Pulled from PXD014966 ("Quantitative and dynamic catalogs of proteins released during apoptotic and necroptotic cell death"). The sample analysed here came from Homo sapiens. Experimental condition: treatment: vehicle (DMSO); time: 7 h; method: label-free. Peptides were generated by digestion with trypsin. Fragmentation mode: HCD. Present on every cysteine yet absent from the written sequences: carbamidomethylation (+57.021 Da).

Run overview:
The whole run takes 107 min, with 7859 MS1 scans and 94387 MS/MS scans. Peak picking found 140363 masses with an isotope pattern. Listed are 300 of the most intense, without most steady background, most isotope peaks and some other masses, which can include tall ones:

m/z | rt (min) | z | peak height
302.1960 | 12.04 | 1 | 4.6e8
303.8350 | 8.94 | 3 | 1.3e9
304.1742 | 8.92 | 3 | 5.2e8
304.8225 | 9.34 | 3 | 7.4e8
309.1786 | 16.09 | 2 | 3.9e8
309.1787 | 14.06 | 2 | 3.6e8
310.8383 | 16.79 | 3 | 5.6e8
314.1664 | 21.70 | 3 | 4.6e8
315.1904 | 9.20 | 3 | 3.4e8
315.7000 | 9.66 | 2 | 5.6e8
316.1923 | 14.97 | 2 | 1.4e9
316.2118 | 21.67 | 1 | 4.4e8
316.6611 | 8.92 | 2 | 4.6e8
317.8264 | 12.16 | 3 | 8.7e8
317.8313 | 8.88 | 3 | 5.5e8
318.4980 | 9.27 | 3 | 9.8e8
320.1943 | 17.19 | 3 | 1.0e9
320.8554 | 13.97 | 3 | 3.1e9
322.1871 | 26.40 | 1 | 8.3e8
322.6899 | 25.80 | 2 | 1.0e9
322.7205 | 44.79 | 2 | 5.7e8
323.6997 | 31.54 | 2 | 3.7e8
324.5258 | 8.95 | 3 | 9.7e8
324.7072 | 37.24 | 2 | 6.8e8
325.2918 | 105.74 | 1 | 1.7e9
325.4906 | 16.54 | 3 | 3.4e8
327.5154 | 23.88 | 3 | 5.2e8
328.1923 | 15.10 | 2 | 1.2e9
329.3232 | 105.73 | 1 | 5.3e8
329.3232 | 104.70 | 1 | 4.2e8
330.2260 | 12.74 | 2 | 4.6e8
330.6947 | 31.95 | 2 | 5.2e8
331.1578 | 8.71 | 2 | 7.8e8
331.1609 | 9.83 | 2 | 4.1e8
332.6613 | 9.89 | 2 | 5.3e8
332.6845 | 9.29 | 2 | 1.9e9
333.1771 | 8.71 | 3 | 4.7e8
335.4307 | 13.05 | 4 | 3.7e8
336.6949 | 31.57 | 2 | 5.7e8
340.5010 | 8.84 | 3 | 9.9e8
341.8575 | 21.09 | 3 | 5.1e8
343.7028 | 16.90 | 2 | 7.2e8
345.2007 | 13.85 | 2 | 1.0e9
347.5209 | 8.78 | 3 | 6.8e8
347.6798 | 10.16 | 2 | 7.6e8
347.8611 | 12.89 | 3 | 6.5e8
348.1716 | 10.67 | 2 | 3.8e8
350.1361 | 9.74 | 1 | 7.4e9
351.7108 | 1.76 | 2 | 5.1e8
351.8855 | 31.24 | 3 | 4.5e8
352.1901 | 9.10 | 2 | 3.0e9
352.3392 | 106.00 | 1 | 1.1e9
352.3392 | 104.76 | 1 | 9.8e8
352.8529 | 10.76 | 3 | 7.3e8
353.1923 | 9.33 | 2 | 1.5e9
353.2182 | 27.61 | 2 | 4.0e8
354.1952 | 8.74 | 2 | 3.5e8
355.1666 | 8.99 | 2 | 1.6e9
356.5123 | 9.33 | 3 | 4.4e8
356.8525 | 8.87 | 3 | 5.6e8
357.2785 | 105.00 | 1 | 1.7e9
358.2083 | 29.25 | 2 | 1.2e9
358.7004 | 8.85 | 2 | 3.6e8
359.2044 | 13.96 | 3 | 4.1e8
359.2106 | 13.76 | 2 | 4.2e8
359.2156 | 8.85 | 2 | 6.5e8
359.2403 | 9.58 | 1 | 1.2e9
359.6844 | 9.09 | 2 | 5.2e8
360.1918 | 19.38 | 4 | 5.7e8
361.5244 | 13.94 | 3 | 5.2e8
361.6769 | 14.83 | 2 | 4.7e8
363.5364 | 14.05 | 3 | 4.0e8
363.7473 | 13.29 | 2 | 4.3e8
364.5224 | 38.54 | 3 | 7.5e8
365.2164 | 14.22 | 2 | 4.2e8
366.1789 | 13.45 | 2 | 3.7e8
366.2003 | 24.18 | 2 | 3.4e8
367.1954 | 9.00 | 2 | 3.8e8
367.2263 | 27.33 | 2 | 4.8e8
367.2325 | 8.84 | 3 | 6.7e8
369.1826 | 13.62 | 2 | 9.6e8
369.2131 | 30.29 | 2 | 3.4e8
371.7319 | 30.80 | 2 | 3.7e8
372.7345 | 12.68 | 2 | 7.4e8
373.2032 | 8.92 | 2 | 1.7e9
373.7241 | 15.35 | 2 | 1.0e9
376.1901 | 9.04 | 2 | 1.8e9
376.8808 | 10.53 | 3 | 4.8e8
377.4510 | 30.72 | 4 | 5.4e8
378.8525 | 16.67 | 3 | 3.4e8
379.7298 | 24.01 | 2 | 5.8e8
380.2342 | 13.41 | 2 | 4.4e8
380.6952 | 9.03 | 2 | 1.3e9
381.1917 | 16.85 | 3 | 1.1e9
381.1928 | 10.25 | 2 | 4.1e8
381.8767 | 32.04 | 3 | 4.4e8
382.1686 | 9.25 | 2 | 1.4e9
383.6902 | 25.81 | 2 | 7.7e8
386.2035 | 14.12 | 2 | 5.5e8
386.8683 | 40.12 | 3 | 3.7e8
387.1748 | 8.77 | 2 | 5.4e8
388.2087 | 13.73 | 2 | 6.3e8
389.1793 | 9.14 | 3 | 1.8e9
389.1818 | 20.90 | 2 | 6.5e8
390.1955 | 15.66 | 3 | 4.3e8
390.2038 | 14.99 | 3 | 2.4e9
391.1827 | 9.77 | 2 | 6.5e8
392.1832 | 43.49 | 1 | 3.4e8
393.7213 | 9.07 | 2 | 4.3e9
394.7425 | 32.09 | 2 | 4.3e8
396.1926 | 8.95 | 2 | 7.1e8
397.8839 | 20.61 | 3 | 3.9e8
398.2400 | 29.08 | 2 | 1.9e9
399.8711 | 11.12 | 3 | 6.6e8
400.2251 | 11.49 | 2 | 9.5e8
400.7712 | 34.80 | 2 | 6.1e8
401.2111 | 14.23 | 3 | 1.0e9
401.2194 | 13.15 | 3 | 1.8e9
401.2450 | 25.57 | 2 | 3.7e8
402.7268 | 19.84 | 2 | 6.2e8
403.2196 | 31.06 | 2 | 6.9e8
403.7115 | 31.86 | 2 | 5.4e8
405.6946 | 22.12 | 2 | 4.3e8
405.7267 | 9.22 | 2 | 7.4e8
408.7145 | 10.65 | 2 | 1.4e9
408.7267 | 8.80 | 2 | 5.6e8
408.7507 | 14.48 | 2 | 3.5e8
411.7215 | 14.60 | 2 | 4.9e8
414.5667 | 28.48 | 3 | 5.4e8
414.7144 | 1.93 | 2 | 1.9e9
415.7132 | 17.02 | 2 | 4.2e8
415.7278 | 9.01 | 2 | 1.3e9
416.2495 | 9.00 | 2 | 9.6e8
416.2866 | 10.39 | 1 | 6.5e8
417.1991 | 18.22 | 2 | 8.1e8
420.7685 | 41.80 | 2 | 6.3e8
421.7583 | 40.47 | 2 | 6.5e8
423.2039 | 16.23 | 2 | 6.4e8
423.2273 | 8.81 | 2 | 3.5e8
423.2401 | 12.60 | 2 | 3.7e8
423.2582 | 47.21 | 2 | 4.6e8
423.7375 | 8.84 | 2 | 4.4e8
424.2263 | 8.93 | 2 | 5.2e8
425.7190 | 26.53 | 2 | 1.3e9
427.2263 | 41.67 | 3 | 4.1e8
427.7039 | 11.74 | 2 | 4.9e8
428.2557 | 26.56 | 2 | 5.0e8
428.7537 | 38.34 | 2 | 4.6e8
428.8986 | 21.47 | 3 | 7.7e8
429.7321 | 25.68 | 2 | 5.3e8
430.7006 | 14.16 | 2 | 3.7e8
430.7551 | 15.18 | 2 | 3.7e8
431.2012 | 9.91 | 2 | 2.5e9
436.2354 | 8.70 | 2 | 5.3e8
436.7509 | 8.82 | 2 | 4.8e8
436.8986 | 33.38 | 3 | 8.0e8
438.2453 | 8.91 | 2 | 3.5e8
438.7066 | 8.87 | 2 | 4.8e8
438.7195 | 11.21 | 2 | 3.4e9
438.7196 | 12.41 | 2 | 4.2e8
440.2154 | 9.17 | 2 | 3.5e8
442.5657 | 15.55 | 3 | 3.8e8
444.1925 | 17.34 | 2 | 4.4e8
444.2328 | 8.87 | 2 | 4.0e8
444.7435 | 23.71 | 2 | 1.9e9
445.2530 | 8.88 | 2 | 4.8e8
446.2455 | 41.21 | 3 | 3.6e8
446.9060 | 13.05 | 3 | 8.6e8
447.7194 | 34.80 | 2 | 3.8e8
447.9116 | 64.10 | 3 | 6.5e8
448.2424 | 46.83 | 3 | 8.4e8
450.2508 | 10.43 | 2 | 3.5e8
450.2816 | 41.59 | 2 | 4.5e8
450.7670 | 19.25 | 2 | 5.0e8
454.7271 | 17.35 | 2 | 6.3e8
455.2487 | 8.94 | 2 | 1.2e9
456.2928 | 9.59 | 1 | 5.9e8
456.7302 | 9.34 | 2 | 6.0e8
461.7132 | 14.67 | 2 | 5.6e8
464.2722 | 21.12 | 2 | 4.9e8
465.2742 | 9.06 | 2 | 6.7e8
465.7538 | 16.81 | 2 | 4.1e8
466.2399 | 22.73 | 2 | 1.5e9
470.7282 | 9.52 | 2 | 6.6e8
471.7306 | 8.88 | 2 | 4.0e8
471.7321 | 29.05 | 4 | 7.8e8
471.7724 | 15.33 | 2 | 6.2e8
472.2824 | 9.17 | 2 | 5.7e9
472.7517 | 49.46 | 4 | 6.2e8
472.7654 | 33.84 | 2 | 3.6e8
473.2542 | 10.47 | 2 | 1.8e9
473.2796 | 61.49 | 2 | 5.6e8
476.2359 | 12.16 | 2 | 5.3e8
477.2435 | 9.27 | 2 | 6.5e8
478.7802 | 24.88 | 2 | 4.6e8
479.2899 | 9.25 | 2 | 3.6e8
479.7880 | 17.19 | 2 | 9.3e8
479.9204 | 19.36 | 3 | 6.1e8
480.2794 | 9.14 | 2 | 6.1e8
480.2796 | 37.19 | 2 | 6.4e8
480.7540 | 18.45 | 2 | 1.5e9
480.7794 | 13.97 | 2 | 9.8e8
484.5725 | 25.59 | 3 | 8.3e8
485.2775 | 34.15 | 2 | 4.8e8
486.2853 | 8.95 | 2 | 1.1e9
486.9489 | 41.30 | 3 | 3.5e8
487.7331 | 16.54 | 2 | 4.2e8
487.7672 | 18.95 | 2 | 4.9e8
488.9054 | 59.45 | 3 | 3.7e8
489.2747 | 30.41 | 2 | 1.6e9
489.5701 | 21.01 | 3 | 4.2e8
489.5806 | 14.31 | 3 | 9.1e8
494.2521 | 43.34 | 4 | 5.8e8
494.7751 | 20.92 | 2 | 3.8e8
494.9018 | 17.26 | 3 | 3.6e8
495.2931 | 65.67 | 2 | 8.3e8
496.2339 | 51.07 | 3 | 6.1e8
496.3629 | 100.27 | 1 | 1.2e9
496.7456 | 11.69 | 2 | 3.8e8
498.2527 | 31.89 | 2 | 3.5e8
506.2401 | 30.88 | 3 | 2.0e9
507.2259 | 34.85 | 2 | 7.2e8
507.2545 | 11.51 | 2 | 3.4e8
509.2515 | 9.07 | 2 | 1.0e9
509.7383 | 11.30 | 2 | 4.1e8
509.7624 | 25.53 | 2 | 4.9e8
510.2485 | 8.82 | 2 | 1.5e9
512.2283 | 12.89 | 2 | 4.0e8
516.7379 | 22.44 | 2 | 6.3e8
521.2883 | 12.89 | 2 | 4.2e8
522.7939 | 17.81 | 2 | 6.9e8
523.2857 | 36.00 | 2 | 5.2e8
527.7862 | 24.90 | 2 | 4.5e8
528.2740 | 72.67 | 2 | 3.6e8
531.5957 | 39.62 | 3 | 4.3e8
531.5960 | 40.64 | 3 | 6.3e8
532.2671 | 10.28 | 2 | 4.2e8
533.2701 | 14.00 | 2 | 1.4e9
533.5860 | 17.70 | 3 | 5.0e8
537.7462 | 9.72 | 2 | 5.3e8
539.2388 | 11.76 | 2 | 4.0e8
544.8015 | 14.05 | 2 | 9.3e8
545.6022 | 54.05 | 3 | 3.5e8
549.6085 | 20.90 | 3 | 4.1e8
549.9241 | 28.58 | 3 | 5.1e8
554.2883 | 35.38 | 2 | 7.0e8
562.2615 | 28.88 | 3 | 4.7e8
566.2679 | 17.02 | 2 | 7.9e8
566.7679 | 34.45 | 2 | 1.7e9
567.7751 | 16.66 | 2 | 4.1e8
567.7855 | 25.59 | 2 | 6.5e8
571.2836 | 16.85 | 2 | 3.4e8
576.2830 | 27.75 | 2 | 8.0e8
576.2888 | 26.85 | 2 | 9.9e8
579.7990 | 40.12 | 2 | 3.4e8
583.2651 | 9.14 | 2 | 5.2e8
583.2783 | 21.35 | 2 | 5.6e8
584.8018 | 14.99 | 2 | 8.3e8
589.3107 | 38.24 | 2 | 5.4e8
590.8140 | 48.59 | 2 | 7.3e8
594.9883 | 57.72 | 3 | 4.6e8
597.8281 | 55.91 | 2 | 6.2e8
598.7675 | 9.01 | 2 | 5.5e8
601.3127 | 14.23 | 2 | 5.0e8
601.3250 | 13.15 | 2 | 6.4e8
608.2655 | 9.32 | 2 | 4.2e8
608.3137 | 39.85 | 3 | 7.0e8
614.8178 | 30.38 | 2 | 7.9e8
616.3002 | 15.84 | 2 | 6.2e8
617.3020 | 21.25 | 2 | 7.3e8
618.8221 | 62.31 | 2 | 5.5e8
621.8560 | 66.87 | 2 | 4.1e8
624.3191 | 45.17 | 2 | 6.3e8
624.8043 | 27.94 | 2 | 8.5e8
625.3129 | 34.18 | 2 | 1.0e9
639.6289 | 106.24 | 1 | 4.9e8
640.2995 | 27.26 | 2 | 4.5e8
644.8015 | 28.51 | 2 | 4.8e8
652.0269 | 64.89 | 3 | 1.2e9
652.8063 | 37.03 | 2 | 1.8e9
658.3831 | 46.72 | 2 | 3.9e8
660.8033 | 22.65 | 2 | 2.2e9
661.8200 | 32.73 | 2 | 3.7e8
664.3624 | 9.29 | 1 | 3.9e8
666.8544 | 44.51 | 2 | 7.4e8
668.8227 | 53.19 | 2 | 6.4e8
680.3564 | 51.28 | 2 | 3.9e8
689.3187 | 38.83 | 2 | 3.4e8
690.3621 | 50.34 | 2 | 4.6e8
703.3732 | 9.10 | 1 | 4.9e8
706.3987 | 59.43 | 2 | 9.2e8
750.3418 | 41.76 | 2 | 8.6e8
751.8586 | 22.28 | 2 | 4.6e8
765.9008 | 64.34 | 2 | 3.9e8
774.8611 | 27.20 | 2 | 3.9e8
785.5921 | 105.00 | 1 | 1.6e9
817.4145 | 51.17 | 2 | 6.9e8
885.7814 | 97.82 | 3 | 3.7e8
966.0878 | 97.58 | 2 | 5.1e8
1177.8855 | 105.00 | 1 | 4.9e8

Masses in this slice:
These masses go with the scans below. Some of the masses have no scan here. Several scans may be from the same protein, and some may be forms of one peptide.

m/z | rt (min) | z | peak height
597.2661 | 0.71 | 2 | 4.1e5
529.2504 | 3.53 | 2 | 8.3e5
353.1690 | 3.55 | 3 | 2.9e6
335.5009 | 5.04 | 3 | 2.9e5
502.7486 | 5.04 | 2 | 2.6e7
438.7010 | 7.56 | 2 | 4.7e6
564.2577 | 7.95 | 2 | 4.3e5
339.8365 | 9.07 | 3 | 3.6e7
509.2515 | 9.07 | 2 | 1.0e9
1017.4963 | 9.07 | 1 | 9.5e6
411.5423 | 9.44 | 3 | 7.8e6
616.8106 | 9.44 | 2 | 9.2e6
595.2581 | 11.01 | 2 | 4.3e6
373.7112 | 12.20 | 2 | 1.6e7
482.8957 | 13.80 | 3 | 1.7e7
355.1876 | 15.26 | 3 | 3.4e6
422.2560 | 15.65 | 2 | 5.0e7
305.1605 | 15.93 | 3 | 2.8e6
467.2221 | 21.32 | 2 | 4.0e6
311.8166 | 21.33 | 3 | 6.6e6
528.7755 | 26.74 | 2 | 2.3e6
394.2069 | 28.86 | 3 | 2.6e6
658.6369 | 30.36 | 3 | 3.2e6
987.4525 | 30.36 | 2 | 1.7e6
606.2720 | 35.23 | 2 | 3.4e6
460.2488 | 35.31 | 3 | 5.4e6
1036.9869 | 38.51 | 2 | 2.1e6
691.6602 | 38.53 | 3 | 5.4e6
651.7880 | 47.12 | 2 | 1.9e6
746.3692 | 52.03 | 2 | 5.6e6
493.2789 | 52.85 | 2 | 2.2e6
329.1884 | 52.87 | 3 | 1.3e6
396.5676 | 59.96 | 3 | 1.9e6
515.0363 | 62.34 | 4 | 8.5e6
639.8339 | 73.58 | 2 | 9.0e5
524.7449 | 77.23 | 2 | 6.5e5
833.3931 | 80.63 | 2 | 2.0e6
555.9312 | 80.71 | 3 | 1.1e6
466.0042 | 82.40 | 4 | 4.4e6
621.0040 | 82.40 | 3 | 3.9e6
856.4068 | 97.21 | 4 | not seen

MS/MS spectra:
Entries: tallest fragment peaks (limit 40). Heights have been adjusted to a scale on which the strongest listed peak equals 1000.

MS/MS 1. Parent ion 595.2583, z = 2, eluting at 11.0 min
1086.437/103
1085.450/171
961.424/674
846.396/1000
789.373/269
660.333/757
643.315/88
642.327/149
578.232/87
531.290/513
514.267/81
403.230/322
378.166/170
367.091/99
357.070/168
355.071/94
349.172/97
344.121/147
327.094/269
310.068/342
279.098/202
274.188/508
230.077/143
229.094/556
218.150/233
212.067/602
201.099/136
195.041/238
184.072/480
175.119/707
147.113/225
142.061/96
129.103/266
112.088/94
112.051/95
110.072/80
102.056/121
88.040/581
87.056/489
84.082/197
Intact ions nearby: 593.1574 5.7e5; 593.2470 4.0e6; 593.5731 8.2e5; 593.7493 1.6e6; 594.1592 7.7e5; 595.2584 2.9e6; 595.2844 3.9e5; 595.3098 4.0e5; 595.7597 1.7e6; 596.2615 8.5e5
Peptide: NNDGEEQEVR [99%]
Source protein: Golgi integral membrane protein 4 (GOLIM4, O00461)
Fragment annotation:
a1: 87.056
D immonium: 88.040
E immonium: 102.056
R-NH3 immonium: 112.088
y1: 175.119
a2: 201.099
b2-NH3: 212.067
b2: 229.094
internal ND: 230.077
y2: 274.188
b3-NH3: 327.094
b3: 344.121
y3: 403.230
y4-NH3: 514.267
y4: 531.290
y5-H2O: 642.327
y5: 660.333
y6: 789.373
y7: 846.396
y8: 961.424

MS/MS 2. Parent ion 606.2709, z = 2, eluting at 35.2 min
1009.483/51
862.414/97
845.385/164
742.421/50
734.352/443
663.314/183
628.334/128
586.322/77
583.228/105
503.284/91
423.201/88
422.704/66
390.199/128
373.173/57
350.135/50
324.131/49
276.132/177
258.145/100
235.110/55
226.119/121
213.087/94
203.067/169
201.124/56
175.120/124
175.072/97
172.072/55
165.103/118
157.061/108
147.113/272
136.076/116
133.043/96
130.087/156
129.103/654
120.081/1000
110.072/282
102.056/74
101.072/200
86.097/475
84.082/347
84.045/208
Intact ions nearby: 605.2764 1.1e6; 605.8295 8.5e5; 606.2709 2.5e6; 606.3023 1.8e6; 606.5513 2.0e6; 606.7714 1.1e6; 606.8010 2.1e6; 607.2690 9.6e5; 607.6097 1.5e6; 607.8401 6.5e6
Peptide: SDFQACLNEK [99%]
Source protein: Iron-responsive element-binding protein 2 (IREB2, P48200)
Fragment annotation:
E-H2O immonium: 84.045
K-NH3 immonium: 84.082
L/I immonium: 86.097
Q immonium: 101.072
E immonium: 102.056
F immonium: 120.081
y1-H2O: 129.103
y1-NH3: 130.087
C(cam) immonium: 133.043
y1: 147.113
a2: 175.072
b2: 203.067
y2-H2O: 258.145
internal FQ: 276.132
b3: 350.135
y3-NH3: 373.173
y3: 390.199
y7-H2O^2: 422.704
y7-NH3^2: 423.201
y4: 503.284
y5: 663.314
y6: 734.352
y7-NH3: 845.385
y7: 862.414
y8: 1009.483

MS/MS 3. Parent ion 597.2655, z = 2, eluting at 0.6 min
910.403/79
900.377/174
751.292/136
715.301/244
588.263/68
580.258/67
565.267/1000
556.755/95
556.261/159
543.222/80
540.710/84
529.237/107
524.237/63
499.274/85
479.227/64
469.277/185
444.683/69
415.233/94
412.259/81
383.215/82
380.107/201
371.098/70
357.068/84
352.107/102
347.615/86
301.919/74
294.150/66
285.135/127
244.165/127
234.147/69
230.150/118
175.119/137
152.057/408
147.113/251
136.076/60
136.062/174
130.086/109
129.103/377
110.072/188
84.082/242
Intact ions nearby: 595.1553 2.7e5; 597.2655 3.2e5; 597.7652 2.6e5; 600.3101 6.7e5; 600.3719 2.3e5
Peptide: ERQDADGQM(+15.99)K [90%]
Source protein: Rho-associated protein kinase 2 (ROCK2, O75116)
Fragment annotation:
K-NH3 immonium: 84.082
y1-H2O: 129.103
y1-NH3: 130.086
y1: 147.113
y2-CH4SO: 230.150
y2: 294.150
y4-CH4SO: 415.233
y4: 479.227
y9-NH3^2: 524.237
b4: 529.237
precursor-CH4SO^2: 565.267
precursor-H2O^2: 588.263
b6: 715.301
b8: 900.377

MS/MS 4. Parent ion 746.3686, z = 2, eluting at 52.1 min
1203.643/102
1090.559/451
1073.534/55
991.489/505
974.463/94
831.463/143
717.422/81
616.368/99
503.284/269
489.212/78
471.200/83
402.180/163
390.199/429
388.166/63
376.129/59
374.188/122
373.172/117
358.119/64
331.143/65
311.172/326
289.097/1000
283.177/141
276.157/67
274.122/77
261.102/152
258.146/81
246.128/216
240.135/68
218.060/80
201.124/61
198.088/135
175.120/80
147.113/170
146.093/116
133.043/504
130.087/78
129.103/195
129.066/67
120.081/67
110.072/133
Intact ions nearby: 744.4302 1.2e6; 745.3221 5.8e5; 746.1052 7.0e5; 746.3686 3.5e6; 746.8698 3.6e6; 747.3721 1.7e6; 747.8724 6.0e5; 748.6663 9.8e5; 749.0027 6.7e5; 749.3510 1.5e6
Peptide: AGCIVCNTLINEK [99%]
Source protein: Galectin-8 (LGALS8, O00214)
Fragment annotation:
b2: 129.066
y1-H2O: 129.103
y1-NH3: 130.087
C(cam) immonium: 133.043
y1: 147.113
internal GC: 218.060
internal CI-CO: 246.128
y2-H2O: 258.146
a3: 261.102
internal CI: 274.122
y2: 276.157
b3: 289.097
internal GCI: 331.143
internal CNT-H2O: 358.119
y3-NH3: 373.172
a4: 374.188
internal CNT: 376.129
y3: 390.199
b4: 402.180
internal CNTL: 489.212
y4: 503.284
y5: 616.368
y6: 717.422
y7: 831.463
y8-NH3: 974.463
y8: 991.489
y9-NH3: 1073.534
y9: 1090.559
y10: 1203.643

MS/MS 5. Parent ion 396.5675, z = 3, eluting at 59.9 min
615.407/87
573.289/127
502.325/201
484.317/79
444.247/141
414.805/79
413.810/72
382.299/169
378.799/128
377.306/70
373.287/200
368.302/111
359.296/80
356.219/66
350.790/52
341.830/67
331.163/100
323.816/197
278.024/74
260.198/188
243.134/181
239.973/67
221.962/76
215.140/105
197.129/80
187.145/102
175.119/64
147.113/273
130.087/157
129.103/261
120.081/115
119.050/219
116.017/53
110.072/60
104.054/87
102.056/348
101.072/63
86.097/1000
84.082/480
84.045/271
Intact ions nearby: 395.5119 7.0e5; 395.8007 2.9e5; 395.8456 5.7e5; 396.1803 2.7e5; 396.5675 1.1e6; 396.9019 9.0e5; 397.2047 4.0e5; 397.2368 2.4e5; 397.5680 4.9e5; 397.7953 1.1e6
Peptide: KSDLEIELLK [99%]
Source protein: Protein FAM107B (FAM107B, Q9H098)
Fragment annotation:
E-H2O immonium: 84.045
K-NH3 immonium: 84.082
L/I immonium: 86.097
E immonium: 102.056
y1-H2O: 129.103
y1-NH3: 130.087
y1: 147.113
y3^2: 187.145
internal LE-CO: 215.140
internal LE: 243.134
y2: 260.198
b3: 331.163
internal LEI: 356.219
b4: 444.247
y4-H2O: 484.317
y4: 502.325
b5: 573.289
y5: 615.407

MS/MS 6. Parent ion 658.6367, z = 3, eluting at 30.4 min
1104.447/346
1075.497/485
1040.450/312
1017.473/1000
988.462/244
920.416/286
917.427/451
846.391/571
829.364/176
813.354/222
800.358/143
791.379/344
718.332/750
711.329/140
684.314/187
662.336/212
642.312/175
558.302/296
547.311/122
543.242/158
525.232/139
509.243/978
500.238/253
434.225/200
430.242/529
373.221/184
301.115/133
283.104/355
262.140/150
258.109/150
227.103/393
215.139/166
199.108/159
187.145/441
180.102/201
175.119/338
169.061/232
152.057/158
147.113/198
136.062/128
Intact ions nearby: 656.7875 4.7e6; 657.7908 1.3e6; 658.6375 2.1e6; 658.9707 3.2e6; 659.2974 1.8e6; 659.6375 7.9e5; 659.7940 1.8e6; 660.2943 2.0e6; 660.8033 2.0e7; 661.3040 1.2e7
Peptide: GAEPETGSAVSAAQCQGPTR [99%]
Source protein: a variant or close relative of Translation initiation factor eIF2B subunit delta (EIF2B4, Q9UI10)
Fragment annotation:
y1: 175.119
b3: 258.109
y3: 373.221
y4: 430.242
internal PETGSA: 543.242
y5: 558.302
y6: 718.332
y7-NH3: 829.364
y7: 846.391
y8: 917.427
y9: 988.462
y10: 1075.497
Apparently also in the isolation window: EGNPEEDLTADK (2+, m/z 659.29): y1 147.113, y2 262.140, b3 301.115, y4 434.225, y5 547.311, y6 662.336, y7 791.379, y9 1017.473

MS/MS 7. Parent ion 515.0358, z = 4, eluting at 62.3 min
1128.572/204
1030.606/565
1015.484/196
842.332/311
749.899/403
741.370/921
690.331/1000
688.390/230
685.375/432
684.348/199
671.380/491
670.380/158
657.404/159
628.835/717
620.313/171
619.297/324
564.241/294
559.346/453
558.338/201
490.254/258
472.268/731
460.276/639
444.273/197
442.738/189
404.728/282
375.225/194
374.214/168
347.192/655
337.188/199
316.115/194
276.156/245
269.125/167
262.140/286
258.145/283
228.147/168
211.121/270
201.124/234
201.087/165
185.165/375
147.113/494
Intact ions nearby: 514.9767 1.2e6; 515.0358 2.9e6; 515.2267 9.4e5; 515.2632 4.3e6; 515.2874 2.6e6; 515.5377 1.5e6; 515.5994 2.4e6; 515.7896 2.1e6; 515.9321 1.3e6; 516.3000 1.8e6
Peptide: KLELSDNRVSGGLEVLAEK [90%]
Source protein: Acidic leucine-rich nuclear phosphoprotein 32 family member A (ANP32A, P39687)
Fragment annotation:
y1: 147.113
internal AE: 201.087
internal LS: 201.124
y2-H2O: 258.145
y2: 276.156
y3: 347.192
y4: 460.276
y5: 559.346
b12-NH3^2: 620.313
b12^2: 628.835
y6-H2O: 670.380
b13^2: 685.375
y6: 688.390
b14^2: 749.899
Apparently also in the isolation window: ARPFPDGLAEDIDK (3+, m/z 515.26): b2 228.147, y2 262.140, y3 375.225, b4 472.268, y4 490.254, y5 619.297, b6 684.348, y6 690.331, b7 741.370

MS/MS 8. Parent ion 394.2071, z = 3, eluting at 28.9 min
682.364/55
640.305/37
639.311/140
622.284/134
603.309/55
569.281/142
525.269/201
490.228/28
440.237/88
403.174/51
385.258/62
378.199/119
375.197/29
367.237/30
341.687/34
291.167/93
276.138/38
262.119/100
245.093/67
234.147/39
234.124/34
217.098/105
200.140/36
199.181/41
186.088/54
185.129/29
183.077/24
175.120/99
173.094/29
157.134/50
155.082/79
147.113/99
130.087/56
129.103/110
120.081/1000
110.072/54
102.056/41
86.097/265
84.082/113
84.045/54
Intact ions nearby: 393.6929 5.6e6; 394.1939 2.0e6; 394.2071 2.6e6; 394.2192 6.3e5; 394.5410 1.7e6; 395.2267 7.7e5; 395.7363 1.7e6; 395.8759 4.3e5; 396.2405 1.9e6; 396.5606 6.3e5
Peptide: EAANLLEGHAR [90%]
Source protein: Golgi integral membrane protein 4 (GOLIM4, O00461)
Fragment annotation:
E-H2O immonium: 84.045
L/I immonium: 86.097
a1: 102.056
H immonium: 110.072
a2: 173.094
y1: 175.120
b2-H2O: 183.077
y5-H2O^2: 276.138
y6^2: 341.687
y4: 440.237
y5: 569.281
y6: 682.364
Apparently also in the isolation window: FNFSGSK (2+, m/z 393.69): y1 147.113, y2 234.147, b2 262.119, y3 291.167, y4 378.199, y5 525.269, y6 639.311

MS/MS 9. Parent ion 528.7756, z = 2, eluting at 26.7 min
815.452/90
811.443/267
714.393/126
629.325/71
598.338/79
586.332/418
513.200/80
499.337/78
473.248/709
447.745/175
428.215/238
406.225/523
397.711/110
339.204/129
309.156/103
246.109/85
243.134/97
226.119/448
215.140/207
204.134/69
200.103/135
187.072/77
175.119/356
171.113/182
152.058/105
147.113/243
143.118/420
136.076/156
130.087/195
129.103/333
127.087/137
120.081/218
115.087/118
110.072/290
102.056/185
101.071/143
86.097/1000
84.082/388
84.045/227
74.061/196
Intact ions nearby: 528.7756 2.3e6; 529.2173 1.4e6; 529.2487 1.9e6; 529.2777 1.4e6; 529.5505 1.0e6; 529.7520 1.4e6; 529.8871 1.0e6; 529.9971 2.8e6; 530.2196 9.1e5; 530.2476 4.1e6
Peptide: SGTPQLPSNR [99%]
Source protein: a variant or close relative of Galectin-8 (LGALS8, O00214)
Fragment annotation:
T immonium: 74.061
Q-NH3 immonium: 84.045
L/I immonium: 86.097
Q immonium: 101.071
y1: 175.119
internal PQ: 226.119
b3: 246.109
internal PQL: 339.204
y7-NH3^2: 397.711
y7^2: 406.225
y8-H2O^2: 447.745
y4: 473.248
y5: 586.332
y6: 714.393
y7: 811.443

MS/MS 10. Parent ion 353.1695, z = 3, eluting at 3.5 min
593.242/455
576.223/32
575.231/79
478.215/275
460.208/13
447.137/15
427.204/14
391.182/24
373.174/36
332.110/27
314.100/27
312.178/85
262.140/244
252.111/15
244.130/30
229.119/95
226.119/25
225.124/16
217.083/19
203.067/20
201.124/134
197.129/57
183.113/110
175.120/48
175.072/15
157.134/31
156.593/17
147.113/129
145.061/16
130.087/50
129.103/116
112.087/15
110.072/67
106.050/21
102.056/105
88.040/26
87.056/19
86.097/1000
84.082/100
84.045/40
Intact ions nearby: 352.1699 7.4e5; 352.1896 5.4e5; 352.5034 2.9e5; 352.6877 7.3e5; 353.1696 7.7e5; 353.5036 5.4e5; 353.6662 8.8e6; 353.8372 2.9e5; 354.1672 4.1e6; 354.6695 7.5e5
Peptide: NHHELDHR [85%]
Source protein: Transducin-like enhancer protein 3 (TLE3, Q04726)
Fragment annotation:
E-H2O immonium: 84.045
L/I immonium: 86.097
a1: 87.056
D immonium: 88.040
E immonium: 102.056
H immonium: 110.072
R-NH3 immonium: 112.087
y2^2: 156.593
y1: 175.120
b2: 252.111
y2: 312.178
y3: 427.204

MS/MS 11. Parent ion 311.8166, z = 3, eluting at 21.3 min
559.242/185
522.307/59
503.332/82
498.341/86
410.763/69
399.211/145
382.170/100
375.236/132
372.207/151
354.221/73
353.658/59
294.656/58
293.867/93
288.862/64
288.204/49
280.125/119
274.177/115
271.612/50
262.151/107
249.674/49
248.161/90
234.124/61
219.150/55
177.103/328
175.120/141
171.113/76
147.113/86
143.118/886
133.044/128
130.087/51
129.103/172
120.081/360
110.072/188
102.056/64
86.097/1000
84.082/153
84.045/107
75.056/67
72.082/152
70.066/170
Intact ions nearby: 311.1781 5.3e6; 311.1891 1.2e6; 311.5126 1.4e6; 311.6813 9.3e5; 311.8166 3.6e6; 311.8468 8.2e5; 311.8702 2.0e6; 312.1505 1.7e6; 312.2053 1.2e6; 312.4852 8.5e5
Peptide: GLGFCHSR [99%]
Source protein: Cyclin-dependent kinase 5 (CDK5, Q00535)
Fragment annotation:
L/I immonium: 86.097
H immonium: 110.072
F immonium: 120.081
C(cam) immonium: 133.044
a2: 143.118
b2: 171.113
y1: 175.120
y2: 262.151
y4-NH3^2: 271.612
y4^2: 280.125
y5^2: 353.658
y6^2: 382.170
y3: 399.211
y4: 559.242

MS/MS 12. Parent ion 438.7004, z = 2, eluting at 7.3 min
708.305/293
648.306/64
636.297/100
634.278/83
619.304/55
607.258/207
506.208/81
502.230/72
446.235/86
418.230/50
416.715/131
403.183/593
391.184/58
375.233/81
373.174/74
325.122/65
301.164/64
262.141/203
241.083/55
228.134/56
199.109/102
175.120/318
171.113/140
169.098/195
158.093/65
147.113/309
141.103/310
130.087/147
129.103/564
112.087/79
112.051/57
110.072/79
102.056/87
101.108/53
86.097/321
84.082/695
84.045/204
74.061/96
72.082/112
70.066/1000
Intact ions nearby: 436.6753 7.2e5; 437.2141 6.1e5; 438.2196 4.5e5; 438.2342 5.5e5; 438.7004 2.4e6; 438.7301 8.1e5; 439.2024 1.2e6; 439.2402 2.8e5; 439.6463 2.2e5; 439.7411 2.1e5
Peptide: APTTDEDK [99%]
Source protein: Eukaryotic translation initiation factor 3 subunit C-like protein (EIF3CL, B5ME19) (or a close relative)
Fragment annotation:
P immonium: 70.066
T immonium: 74.061
E-H2O immonium: 84.045
K-NH3 immonium: 84.082
K immonium: 101.108
E immonium: 102.056
y1-H2O: 129.103
y1-NH3: 130.087
a2: 141.103
y1: 147.113
b2: 169.098
internal PT-CO: 171.113
internal PT: 199.109
y2: 262.141
y3-H2O: 373.174
y3: 391.184
y7^2: 403.183
y4: 506.208
y5: 607.258
y6: 708.305

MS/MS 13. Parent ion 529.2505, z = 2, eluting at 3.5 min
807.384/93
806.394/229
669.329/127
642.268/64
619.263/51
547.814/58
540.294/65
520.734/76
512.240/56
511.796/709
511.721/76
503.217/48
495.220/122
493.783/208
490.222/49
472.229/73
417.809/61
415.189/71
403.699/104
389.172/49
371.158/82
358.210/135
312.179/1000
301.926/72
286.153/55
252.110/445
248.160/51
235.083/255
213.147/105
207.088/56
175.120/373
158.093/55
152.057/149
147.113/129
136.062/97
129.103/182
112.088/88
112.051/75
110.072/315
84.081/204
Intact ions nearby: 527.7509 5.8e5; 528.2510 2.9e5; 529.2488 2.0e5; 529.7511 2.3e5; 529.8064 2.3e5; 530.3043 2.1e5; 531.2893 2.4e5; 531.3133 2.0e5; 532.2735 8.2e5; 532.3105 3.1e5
Same neutral mass as scan 10, at another charge and at about the same time. Shared peaks include that scan's b2, y1 and y2.
Peptide: NHHELDHR [99%]
Source protein: Transducin-like enhancer protein 3 (TLE3, Q04726)
Fragment annotation:
H immonium: 110.072
R-NH3 immonium: 112.088
y1-NH3: 158.093
y1: 175.120
b2-NH3: 235.083
b2: 252.110
y2: 312.179
b3-H2O: 371.158
b3: 389.172
y6^2: 403.699
y7^2: 472.229
internal HELD: 495.220
precursor-NH3^2: 520.734
y4: 540.294
y5: 669.329
y6: 806.394

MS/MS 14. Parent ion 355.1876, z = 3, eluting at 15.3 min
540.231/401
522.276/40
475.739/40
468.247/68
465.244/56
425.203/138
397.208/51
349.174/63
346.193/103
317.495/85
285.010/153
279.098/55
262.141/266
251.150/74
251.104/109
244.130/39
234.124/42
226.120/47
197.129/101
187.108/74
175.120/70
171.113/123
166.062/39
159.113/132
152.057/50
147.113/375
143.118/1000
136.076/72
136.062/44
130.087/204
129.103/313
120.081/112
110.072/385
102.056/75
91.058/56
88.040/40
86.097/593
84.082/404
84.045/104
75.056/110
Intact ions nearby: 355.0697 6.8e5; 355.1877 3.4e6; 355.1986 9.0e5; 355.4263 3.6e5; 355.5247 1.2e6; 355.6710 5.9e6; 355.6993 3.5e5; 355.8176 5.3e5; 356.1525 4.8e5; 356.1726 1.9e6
Peptide: LHDVLHSDK [99%]
Source protein: Cyclin-dependent kinase 5 (CDK5, Q00535)
Fragment annotation:
K-NH3 immonium: 84.082
L/I immonium: 86.097
D immonium: 88.040
H immonium: 110.072
y1-H2O: 129.103
y1-NH3: 130.087
y1: 147.113
y2-H2O: 244.130
b2: 251.150
y2: 262.141
y8^3: 317.495
y3: 349.174
b4: 465.244
y8^2: 475.739

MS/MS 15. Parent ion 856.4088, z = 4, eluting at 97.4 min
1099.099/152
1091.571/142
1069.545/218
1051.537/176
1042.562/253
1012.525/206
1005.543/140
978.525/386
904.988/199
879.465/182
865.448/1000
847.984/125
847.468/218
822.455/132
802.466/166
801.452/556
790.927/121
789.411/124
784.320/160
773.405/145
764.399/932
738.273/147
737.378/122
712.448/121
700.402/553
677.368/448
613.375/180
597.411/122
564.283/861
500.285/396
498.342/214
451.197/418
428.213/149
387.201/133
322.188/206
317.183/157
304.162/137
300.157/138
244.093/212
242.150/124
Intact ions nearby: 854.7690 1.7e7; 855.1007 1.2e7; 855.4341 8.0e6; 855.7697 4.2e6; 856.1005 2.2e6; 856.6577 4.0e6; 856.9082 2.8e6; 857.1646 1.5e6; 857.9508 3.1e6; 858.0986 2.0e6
Peptide: LSDQCTGLQGFLVFHSFGGGTGSGFTSLLM(+15.99)ER [90%]
Source protein: Tubulin alpha-4A chain (TUBA4A, P68366)
Fragment annotation:
internal LQ: 242.150
internal DQ: 244.093
y2: 304.162
y3-CH4SO: 387.201
y3: 451.197
y4-CH4SO: 500.285
y4: 564.283
y5: 677.368
y6-CH4SO: 700.402
y6: 764.399
y7-CH4SO: 801.452
y7: 865.448
y9-CH4SO: 1005.543
y8: 1012.525
y9-H2O: 1051.537
y9: 1069.545

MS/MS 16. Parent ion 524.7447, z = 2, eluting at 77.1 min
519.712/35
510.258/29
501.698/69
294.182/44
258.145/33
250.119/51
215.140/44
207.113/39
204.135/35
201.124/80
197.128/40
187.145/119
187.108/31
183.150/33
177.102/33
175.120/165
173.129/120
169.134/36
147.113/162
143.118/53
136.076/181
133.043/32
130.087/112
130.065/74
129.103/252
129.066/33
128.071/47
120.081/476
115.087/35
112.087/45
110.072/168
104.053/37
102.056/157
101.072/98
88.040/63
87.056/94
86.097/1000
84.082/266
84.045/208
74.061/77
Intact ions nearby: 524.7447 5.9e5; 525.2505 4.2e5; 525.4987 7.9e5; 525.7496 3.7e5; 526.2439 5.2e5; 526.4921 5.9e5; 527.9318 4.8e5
Peptide: unknown

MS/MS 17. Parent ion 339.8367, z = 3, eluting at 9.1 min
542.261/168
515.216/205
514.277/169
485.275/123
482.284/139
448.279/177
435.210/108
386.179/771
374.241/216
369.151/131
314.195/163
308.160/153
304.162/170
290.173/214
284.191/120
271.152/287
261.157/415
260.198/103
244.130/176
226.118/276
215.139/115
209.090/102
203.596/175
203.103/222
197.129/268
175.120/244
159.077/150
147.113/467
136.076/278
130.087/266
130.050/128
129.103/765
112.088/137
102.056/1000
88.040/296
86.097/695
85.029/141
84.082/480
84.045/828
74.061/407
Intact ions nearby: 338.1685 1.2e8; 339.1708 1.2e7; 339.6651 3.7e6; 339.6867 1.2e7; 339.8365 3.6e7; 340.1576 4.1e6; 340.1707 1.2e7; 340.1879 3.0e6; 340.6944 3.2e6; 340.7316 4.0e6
Peptide: RNDEELNK [99%]
Source protein: Histone H2A type 1-D (H2AC7, P20671) (or a close relative)
Fragment annotation:
y1^2: 74.061
E-H2O immonium: 84.045
K-NH3 immonium: 84.082
L/I immonium: 86.097
D immonium: 88.040
E immonium: 102.056
R-NH3 immonium: 112.088
y1-H2O: 129.103
y1-NH3: 130.087
y1: 147.113
y2-NH3: 244.130
y2: 261.157
b2: 271.152
b3-NH3: 369.151
y3: 374.241
b3: 386.179
y4-H2O: 485.275

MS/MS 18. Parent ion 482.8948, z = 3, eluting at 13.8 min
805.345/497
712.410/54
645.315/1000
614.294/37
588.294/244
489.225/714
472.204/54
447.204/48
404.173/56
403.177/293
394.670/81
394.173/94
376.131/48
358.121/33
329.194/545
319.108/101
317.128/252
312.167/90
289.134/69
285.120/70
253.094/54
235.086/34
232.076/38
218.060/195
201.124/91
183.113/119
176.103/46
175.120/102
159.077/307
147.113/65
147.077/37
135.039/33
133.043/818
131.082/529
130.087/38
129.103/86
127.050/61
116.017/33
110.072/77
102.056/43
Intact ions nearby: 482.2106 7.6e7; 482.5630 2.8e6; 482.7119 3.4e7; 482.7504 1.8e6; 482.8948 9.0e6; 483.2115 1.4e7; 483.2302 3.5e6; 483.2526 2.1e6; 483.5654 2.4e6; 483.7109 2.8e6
Peptide: EVSSSTELHSNEK [90%]
Source protein: 1-phosphatidylinositol 4,5-bisphosphate phosphodiesterase gamma-1 (PLCG1, P19174)
Fragment annotation:
a1: 102.056
H immonium: 110.072
y1-H2O: 129.103
y1-NH3: 130.087
y1: 147.113
a2: 201.124
b4: 403.177
b5-H2O: 472.204
y5: 614.294
Apparently also in the isolation window: SACGVCPGR (2+, m/z 482.21): b2 159.077, y1 175.120, b3 319.108, y3 329.194, b4 376.131, y4 489.225, y5 588.294, y6 645.315, y7 805.345

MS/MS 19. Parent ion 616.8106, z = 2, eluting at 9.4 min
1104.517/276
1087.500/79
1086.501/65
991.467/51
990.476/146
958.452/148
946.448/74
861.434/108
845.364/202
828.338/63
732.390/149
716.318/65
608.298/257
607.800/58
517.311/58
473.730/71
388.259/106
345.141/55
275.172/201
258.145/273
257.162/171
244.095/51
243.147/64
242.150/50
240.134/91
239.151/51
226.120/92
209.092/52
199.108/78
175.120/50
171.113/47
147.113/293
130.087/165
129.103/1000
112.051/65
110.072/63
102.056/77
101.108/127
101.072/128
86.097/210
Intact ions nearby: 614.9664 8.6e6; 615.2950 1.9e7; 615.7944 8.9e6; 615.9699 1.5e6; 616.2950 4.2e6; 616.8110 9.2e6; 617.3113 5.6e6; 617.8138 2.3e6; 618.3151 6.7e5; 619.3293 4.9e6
Peptide: KNEESQEIQK [99%]
Source protein: Rho-associated protein kinase 2 (ROCK2, O75116)
Fragment annotation:
L/I immonium: 86.097
Q immonium: 101.072
a1: 101.108
E immonium: 102.056
y1-H2O: 129.103
y1-NH3: 130.087
y1: 147.113
b2-NH3: 226.120
internal IQ: 242.150
b2: 243.147
internal NE: 244.095
y2-H2O: 257.162
y2-NH3: 258.145
y2: 275.172
internal ESQ: 345.141
y3: 388.259
precursor-H2O^2: 607.800
precursor-NH3^2: 608.298
b6: 716.318
y6: 732.390
b7-NH3: 828.338
b7: 845.364
y7: 861.434
b8: 958.452
y8: 990.476
b9: 1086.501
y9-NH3: 1087.500
y9: 1104.517

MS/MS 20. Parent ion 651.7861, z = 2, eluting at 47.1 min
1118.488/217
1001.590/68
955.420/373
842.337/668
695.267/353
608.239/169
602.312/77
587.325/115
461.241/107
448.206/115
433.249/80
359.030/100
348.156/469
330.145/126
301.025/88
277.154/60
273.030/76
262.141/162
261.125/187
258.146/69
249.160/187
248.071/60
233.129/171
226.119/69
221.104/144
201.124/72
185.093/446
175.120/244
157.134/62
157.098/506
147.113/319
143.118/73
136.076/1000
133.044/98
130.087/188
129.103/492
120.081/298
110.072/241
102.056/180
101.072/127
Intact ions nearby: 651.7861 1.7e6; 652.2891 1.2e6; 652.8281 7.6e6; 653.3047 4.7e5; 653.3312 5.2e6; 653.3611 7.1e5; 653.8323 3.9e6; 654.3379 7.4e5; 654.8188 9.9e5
Peptide: SPYLFSCGEDK [99%]
Source protein: Pleiotropic regulator 1 (PLRG1, O43660)
Fragment annotation:
E immonium: 102.056
F immonium: 120.081
y1-H2O: 129.103
y1-NH3: 130.087
C(cam) immonium: 133.044
Y immonium: 136.076
y1: 147.113
a2: 157.098
b2: 185.093
internal PY-CO: 233.129
internal SC: 248.071
internal YL-CO: 249.160
internal PY: 261.125
y2: 262.141
internal YL: 277.154
b3-H2O: 330.145
b3: 348.156
a4: 433.249
y4: 448.206
b4: 461.241
y5: 608.239
y6: 695.267
y7: 842.337
y8: 955.420
y9: 1118.488

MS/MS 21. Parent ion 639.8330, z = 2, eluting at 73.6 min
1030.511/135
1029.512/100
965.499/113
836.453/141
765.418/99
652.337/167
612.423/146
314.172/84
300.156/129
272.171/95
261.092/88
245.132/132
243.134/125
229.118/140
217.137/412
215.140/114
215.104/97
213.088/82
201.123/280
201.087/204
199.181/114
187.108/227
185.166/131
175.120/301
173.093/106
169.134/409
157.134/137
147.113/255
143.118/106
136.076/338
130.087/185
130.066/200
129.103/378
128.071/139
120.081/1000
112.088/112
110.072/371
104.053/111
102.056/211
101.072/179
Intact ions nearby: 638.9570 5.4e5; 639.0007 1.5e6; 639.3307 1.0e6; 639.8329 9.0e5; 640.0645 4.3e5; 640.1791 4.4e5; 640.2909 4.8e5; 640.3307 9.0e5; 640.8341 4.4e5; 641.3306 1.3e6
Peptide: EAIEAIAESAFK [99%]
Source protein: 1-phosphatidylinositol 4,5-bisphosphate phosphodiesterase beta-2 (PLCB2, Q00722)
Fragment annotation:
a1: 102.056
F immonium: 120.081
y1-H2O: 129.103
y1-NH3: 130.087
y1: 147.113
a2: 173.093
b2: 201.087
b3: 314.172
y6: 652.337
y7: 765.418
y8: 836.453
y9: 965.499

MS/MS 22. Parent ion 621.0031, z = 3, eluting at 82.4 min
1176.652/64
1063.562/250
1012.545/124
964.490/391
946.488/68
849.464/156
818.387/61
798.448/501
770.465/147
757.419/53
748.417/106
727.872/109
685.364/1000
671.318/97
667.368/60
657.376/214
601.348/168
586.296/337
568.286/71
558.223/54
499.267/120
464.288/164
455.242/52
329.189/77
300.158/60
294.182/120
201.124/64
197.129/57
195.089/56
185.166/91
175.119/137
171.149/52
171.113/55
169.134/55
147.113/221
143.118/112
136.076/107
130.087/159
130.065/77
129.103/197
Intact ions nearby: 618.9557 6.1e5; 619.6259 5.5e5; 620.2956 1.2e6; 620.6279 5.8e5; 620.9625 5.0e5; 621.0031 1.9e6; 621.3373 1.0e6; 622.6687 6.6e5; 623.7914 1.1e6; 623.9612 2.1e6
Peptide: LRNDSVIVDTFHGLFK [99%]
Source protein: Ubiquitin carboxyl-terminal hydrolase 4 (USP4, Q13107)
Fragment annotation:
y1-H2O: 129.103
y1-NH3: 130.087
internal GL-CO: 143.118
y1: 147.113
internal GL: 171.113
internal HG: 195.089
y2: 294.182
internal FHGL: 455.242
y4: 464.288
b4: 499.267
b5-H2O: 568.286
b5: 586.296
y5: 601.348
b6: 685.364
b13^2: 727.872
y6: 748.417
b7: 798.448
y7: 849.464
y8-H2O: 946.488
y8: 964.490
b9: 1012.545
y9: 1063.562
y10: 1176.652

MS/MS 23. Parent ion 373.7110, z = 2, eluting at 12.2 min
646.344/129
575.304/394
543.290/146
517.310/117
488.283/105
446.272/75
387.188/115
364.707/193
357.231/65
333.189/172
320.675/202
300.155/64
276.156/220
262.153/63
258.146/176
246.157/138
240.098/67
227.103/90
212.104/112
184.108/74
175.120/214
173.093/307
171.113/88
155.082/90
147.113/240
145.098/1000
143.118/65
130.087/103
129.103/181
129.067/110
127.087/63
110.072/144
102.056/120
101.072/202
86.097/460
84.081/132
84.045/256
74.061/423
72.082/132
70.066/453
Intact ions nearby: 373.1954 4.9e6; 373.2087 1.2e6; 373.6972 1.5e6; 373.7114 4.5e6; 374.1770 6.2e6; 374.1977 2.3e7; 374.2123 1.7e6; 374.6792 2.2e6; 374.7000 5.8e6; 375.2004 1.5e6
Peptide: QTALASR [99%]
Source protein: Eukaryotic translation initiation factor 3 subunit C-like protein (EIF3CL, B5ME19) (or a close relative)
Fragment annotation:
T immonium: 74.061
Q-NH3 immonium: 84.045
L/I immonium: 86.097
a1: 101.072
y1: 175.120
b2-H2O: 212.104
y2: 262.153
y3: 333.189
precursor-H2O^2: 364.707
y4: 446.272
y5: 517.310

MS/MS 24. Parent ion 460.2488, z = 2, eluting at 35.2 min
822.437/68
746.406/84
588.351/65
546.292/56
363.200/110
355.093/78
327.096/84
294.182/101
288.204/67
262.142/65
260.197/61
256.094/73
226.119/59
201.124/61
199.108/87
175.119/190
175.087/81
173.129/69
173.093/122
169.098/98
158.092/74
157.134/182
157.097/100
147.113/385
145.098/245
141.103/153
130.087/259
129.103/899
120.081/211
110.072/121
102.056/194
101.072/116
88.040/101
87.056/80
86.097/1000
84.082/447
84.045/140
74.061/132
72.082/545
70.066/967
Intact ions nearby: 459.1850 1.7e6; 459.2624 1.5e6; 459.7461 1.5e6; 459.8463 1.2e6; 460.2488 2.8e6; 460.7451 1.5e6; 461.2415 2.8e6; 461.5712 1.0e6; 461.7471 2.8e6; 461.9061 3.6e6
Peptide: TASLEELR isolated at M+1 [70%]
Source protein: 1-phosphatidylinositol 4,5-bisphosphate phosphodiesterase beta-2 (PLCB2, Q00722), if the peptide is right
Fragment annotation:
a1: 74.061
E-H2O immonium: 84.045
L/I immonium: 86.097
E immonium: 102.056
a2: 145.098
y1-NH3: 158.092
b2: 173.093
y1: 175.119
y2: 288.204
y4: 546.292
y6: 746.406

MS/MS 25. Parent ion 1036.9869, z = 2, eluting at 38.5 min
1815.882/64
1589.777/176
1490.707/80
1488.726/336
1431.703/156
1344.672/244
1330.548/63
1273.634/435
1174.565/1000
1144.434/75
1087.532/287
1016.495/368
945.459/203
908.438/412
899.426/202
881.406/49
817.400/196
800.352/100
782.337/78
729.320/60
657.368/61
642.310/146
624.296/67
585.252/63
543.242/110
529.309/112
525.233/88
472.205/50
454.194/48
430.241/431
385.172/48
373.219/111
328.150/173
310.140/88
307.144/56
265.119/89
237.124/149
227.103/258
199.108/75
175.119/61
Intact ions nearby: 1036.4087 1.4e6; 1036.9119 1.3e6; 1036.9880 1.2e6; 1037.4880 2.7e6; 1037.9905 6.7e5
Peptide: GAEPETGSAVSAAQCQVGPTR [99%]
Source protein: Translation initiation factor eIF2B subunit delta (EIF2B4, Q9UI10)
Fragment annotation:
y1: 175.119
internal PT: 199.108
internal EP: 227.103
internal PET-H2O: 310.140
internal PET: 328.150
y3: 373.219
internal PETG: 385.172
y4: 430.241
internal PETGS: 472.205
y5: 529.309
internal PETGSA: 543.242
b6: 585.252
y6: 657.368
b9-H2O: 782.337
y7: 817.400
b10-H2O: 881.406
y18^2: 908.438
y8: 945.459
y9: 1016.495
y10: 1087.532
y11: 1174.565
y12: 1273.634
y13: 1344.672
y14: 1431.703
y15: 1488.726
y16: 1589.777
y18: 1815.882

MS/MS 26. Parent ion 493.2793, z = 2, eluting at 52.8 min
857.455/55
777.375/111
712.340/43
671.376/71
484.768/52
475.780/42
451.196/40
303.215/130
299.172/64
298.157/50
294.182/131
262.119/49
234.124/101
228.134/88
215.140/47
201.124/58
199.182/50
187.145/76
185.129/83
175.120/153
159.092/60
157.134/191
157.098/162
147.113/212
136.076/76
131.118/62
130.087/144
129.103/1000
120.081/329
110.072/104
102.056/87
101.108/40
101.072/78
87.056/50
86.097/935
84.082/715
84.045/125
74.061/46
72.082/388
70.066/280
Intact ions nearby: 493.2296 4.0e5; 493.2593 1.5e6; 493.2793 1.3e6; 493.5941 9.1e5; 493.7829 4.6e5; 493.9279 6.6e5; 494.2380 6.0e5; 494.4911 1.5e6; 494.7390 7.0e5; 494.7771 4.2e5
Peptide: KWYTIFK [99%]
Source protein: Ubiquitin-like protein 5 (UBL5, Q9BZL1)
Fragment annotation:
T immonium: 74.061
K-NH3 immonium: 84.082
L/I immonium: 86.097
a1: 101.108
F immonium: 120.081
y1-H2O: 129.103
y1-NH3: 130.087
Y immonium: 136.076
y1: 147.113
W immonium: 159.092
y2: 294.182
b2-NH3: 298.157
internal WYT: 451.196
precursor-NH3^2: 484.768
y5: 671.376
y6: 857.455

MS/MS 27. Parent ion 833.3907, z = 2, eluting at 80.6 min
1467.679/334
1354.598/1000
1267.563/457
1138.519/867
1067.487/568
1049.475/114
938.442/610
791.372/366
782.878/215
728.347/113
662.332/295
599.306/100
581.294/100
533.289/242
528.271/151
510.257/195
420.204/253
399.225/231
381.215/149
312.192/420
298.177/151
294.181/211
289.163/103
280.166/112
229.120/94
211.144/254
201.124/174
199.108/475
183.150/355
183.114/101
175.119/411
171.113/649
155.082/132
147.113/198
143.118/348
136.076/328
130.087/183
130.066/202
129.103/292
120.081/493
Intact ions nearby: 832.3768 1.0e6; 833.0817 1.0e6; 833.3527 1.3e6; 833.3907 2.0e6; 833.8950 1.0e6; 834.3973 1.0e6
Peptide: TPLSEAEFEEIMNR [99%]
Source protein: Cleavage and polyadenylation specificity factor subunit 6 (CPSF6, Q16630)
Fragment annotation:
F immonium: 120.081
a2: 171.113
y1: 175.119
internal LS-H2O: 183.114
internal PL-CO: 183.150
b2: 199.108
internal LS: 201.124
internal PL: 211.144
internal PLS-H2O: 280.166
y2: 289.163
b3-H2O: 294.181
internal PLS: 298.177
b3: 312.192
b4-H2O: 381.215
b4: 399.225
y3: 420.204
b5-H2O: 510.257
b5: 528.271
y4: 533.289
b6-H2O: 581.294
b6: 599.306
y5: 662.332
b7: 728.347
y13^2: 782.878
y6: 791.372
y7: 938.442
y8-H2O: 1049.475
y8: 1067.487
y9: 1138.519
y10: 1267.563
y11: 1354.598
y12: 1467.679

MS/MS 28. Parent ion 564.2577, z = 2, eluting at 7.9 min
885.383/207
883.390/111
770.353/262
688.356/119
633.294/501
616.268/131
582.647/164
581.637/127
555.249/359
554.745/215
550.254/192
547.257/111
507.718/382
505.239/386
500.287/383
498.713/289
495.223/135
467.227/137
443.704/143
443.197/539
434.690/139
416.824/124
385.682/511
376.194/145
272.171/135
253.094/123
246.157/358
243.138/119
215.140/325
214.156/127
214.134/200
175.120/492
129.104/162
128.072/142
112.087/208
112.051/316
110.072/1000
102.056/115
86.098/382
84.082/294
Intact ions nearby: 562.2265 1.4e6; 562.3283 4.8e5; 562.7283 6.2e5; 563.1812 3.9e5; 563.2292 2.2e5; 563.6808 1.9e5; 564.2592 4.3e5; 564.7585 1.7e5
Peptide: LEN(+0.98)HQENSR [99%]
Source protein: Cell growth-regulating nucleolar protein (LYAR, Q9NX58)
Fragment annotation:
L/I immonium: 86.098
E immonium: 102.056
H immonium: 110.072
R-NH3 immonium: 112.087
y1: 175.120
a2: 215.140
b2: 243.138
internal N(+0.98)H: 253.094
y3: 376.194
y6^2: 385.682
y7^2: 443.197
a4: 467.227
b4: 495.223
y8-H2O^2: 498.713
y4: 505.239
y8^2: 507.718
precursor-H2O^2: 555.249
y5-NH3: 616.268
y5: 633.294
y6: 770.353
y7: 885.383

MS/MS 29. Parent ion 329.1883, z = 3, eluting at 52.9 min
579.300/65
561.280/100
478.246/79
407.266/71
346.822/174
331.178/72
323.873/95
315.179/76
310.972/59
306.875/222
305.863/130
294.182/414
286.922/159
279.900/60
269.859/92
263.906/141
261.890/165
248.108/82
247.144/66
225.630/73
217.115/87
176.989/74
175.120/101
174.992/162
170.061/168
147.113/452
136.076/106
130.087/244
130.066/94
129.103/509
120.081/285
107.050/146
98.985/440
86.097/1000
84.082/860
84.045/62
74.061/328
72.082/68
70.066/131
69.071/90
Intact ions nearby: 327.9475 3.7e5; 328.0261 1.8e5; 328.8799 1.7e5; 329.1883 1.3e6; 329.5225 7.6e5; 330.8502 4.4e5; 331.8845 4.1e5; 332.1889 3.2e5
Peptide: KWYTIFK [99%]
Source protein: Ubiquitin-like protein 5 (UBL5, Q9BZL1)
Fragment annotation:
y1^2: 74.061
K-NH3 immonium: 84.082
L/I immonium: 86.097
F immonium: 120.081
y1-H2O: 129.103
y1-NH3: 130.087
Y immonium: 136.076
y1: 147.113
y2: 294.182
b2: 315.179
y3: 407.266
b3: 478.246
b4-H2O: 561.280
b4: 579.300

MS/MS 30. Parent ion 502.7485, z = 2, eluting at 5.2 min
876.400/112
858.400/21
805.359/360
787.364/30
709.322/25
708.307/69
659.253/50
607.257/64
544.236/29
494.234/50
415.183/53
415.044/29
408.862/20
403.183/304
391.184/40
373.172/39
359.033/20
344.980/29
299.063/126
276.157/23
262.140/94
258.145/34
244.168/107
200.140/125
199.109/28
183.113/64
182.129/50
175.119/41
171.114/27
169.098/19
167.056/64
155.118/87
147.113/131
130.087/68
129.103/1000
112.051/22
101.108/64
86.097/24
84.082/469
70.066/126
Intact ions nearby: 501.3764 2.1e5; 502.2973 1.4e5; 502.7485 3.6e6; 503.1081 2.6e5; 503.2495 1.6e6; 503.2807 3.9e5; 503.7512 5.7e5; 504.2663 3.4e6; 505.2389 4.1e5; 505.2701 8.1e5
Relative to scan 12, the neutral mass is about 128.10 Da heavier. Shared peaks include scan 12's y1, y2, y3, y5, y6 and y7^2.
Peptide: KAPTTDEDK [99%]
Source protein: Eukaryotic translation initiation factor 3 subunit C-like protein (EIF3CL, B5ME19) (or a close relative)
Fragment annotation:
P immonium: 70.066
K-NH3 immonium: 84.082
a1: 101.108
y1-H2O: 129.103
y1-NH3: 130.087
y1: 147.113
internal AP: 169.098
internal PT-CO: 171.114
b2-H2O: 182.129
b2-NH3: 183.113
internal PT: 199.109
b2: 200.140
y2: 262.140
y3-H2O: 373.172
y3: 391.184
y7^2: 403.183
internal PTTD: 415.183
precursor-NH3^2: 494.234
y5: 607.257
internal PTTDED: 659.253
y6: 708.307
y7: 805.359
y8: 876.400

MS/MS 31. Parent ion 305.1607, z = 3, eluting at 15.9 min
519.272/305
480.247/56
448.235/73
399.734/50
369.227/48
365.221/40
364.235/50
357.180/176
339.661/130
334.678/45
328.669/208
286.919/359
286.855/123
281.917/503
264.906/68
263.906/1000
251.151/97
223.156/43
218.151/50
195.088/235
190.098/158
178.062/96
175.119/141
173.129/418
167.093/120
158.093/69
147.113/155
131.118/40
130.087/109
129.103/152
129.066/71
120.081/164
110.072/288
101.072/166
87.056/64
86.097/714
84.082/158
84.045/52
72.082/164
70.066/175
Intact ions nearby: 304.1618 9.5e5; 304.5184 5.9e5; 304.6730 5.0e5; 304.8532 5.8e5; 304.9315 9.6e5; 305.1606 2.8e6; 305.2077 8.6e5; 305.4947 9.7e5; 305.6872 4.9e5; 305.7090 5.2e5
Peptide: SLGHACIR [99%]
Source protein: Palmitoyl-protein thioesterase ABHD10, mitochondrial (ABHD10, Q9NUJ1)
Fragment annotation:
L/I immonium: 86.097
H immonium: 110.072
y1-NH3: 158.093
a2: 173.129
y1: 175.119
y5^2: 328.669
y6^2: 357.180
y3: 448.235
y4: 519.272

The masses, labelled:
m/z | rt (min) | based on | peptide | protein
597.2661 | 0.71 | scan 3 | ERQDADGQM(+15.99)K | ROCK2
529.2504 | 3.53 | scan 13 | NHHELDHR | TLE3
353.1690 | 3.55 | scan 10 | NHHELDHR | TLE3
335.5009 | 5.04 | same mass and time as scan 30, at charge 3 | KAPTTDEDK | EIF3CL (or a close relative)
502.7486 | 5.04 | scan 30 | KAPTTDEDK | EIF3CL (or a close relative)
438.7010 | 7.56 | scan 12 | APTTDEDK | EIF3CL (or a close relative)
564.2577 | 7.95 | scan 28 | LEN(+0.98)HQENSR | LYAR
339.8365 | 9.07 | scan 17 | RNDEELNK | H2AC7 (or a close relative)
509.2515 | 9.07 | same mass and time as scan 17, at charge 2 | RNDEELNK | H2AC7 (or a close relative)
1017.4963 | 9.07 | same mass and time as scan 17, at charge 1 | RNDEELNK | H2AC7 (or a close relative)
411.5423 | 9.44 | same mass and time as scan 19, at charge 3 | KNEESQEIQK | ROCK2
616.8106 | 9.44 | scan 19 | KNEESQEIQK | ROCK2
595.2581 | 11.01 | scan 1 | NNDGEEQEVR | GOLIM4
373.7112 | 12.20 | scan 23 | QTALASR | EIF3CL (or a close relative)
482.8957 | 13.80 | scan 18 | EVSSSTELHSNEK | PLCG1
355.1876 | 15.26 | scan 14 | LHDVLHSDK | CDK5
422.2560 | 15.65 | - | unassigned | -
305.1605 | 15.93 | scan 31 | SLGHACIR | ABHD10
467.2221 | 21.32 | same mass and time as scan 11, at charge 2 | GLGFCHSR | CDK5
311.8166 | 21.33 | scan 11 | GLGFCHSR | CDK5
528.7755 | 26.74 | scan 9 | SGTPQLPSNR | a variant or close relative of LGALS8
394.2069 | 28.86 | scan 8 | EAANLLEGHAR | GOLIM4
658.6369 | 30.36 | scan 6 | GAEPETGSAVSAAQCQGPTR | a variant or close relative of EIF2B4
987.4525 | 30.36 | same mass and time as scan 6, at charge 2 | GAEPETGSAVSAAQCQGPTR | a variant or close relative of EIF2B4
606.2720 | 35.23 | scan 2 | SDFQACLNEK | IREB2
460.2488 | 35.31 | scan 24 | TASLEELR isolated at M+1 (uncertain) | PLCB2, if the peptide is right
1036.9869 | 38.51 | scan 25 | GAEPETGSAVSAAQCQVGPTR | EIF2B4
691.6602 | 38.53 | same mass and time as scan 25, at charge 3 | GAEPETGSAVSAAQCQVGPTR | EIF2B4
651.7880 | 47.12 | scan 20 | SPYLFSCGEDK | PLRG1
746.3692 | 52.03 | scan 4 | AGCIVCNTLINEK | LGALS8
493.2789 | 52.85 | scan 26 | KWYTIFK | UBL5
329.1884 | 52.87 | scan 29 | KWYTIFK | UBL5
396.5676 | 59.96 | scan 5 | KSDLEIELLK | FAM107B
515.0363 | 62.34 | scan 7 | KLELSDNRVSGGLEVLAEK | ANP32A
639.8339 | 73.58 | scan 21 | EAIEAIAESAFK | PLCB2
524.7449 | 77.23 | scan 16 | unassigned | -
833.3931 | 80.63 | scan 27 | TPLSEAEFEEIMNR | CPSF6
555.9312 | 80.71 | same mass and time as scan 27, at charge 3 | TPLSEAEFEEIMNR | CPSF6
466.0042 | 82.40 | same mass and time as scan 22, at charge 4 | LRNDSVIVDTFHGLFK | USP4
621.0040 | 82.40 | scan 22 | LRNDSVIVDTFHGLFK | USP4
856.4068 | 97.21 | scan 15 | LSDQCTGLQGFLVFHSFGGGTGSGFTSLLM(+15.99)ER | TUBA4A

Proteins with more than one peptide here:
- Scans 1 and 8: 2 peptides of Golgi integral membrane protein 4 (GOLIM4, O00461). These scans cover residues 380-390 and 652-661 of its 696 residues.
- Scans 3 and 19: 2 peptides of Rho-associated protein kinase 2 (ROCK2, O75116). These scans cover residues 438-447 and 851-860 of its 1388 residues.
- Scans 4 and 9: 2 peptides of Galectin-8 (LGALS8, O00214) or of its close relatives.
- Scans 6 and 25: 2 peptides of Translation initiation factor eIF2B subunit delta (EIF2B4, Q9UI10) or of its close relatives.
- Scans 11 and 14: 2 peptides of Cyclin-dependent kinase 5 (CDK5, Q00535). These scans cover residues 66-74 and 113-120 of its 292 residues.
- Scans 12, 23 and 30: 3 peptides of Eukaryotic translation initiation factor 3 subunit C-like protein (EIF3CL, B5ME19). These scans cover residues 249-255 and 259-267 of its 914 residues. Each could also come from a close relative.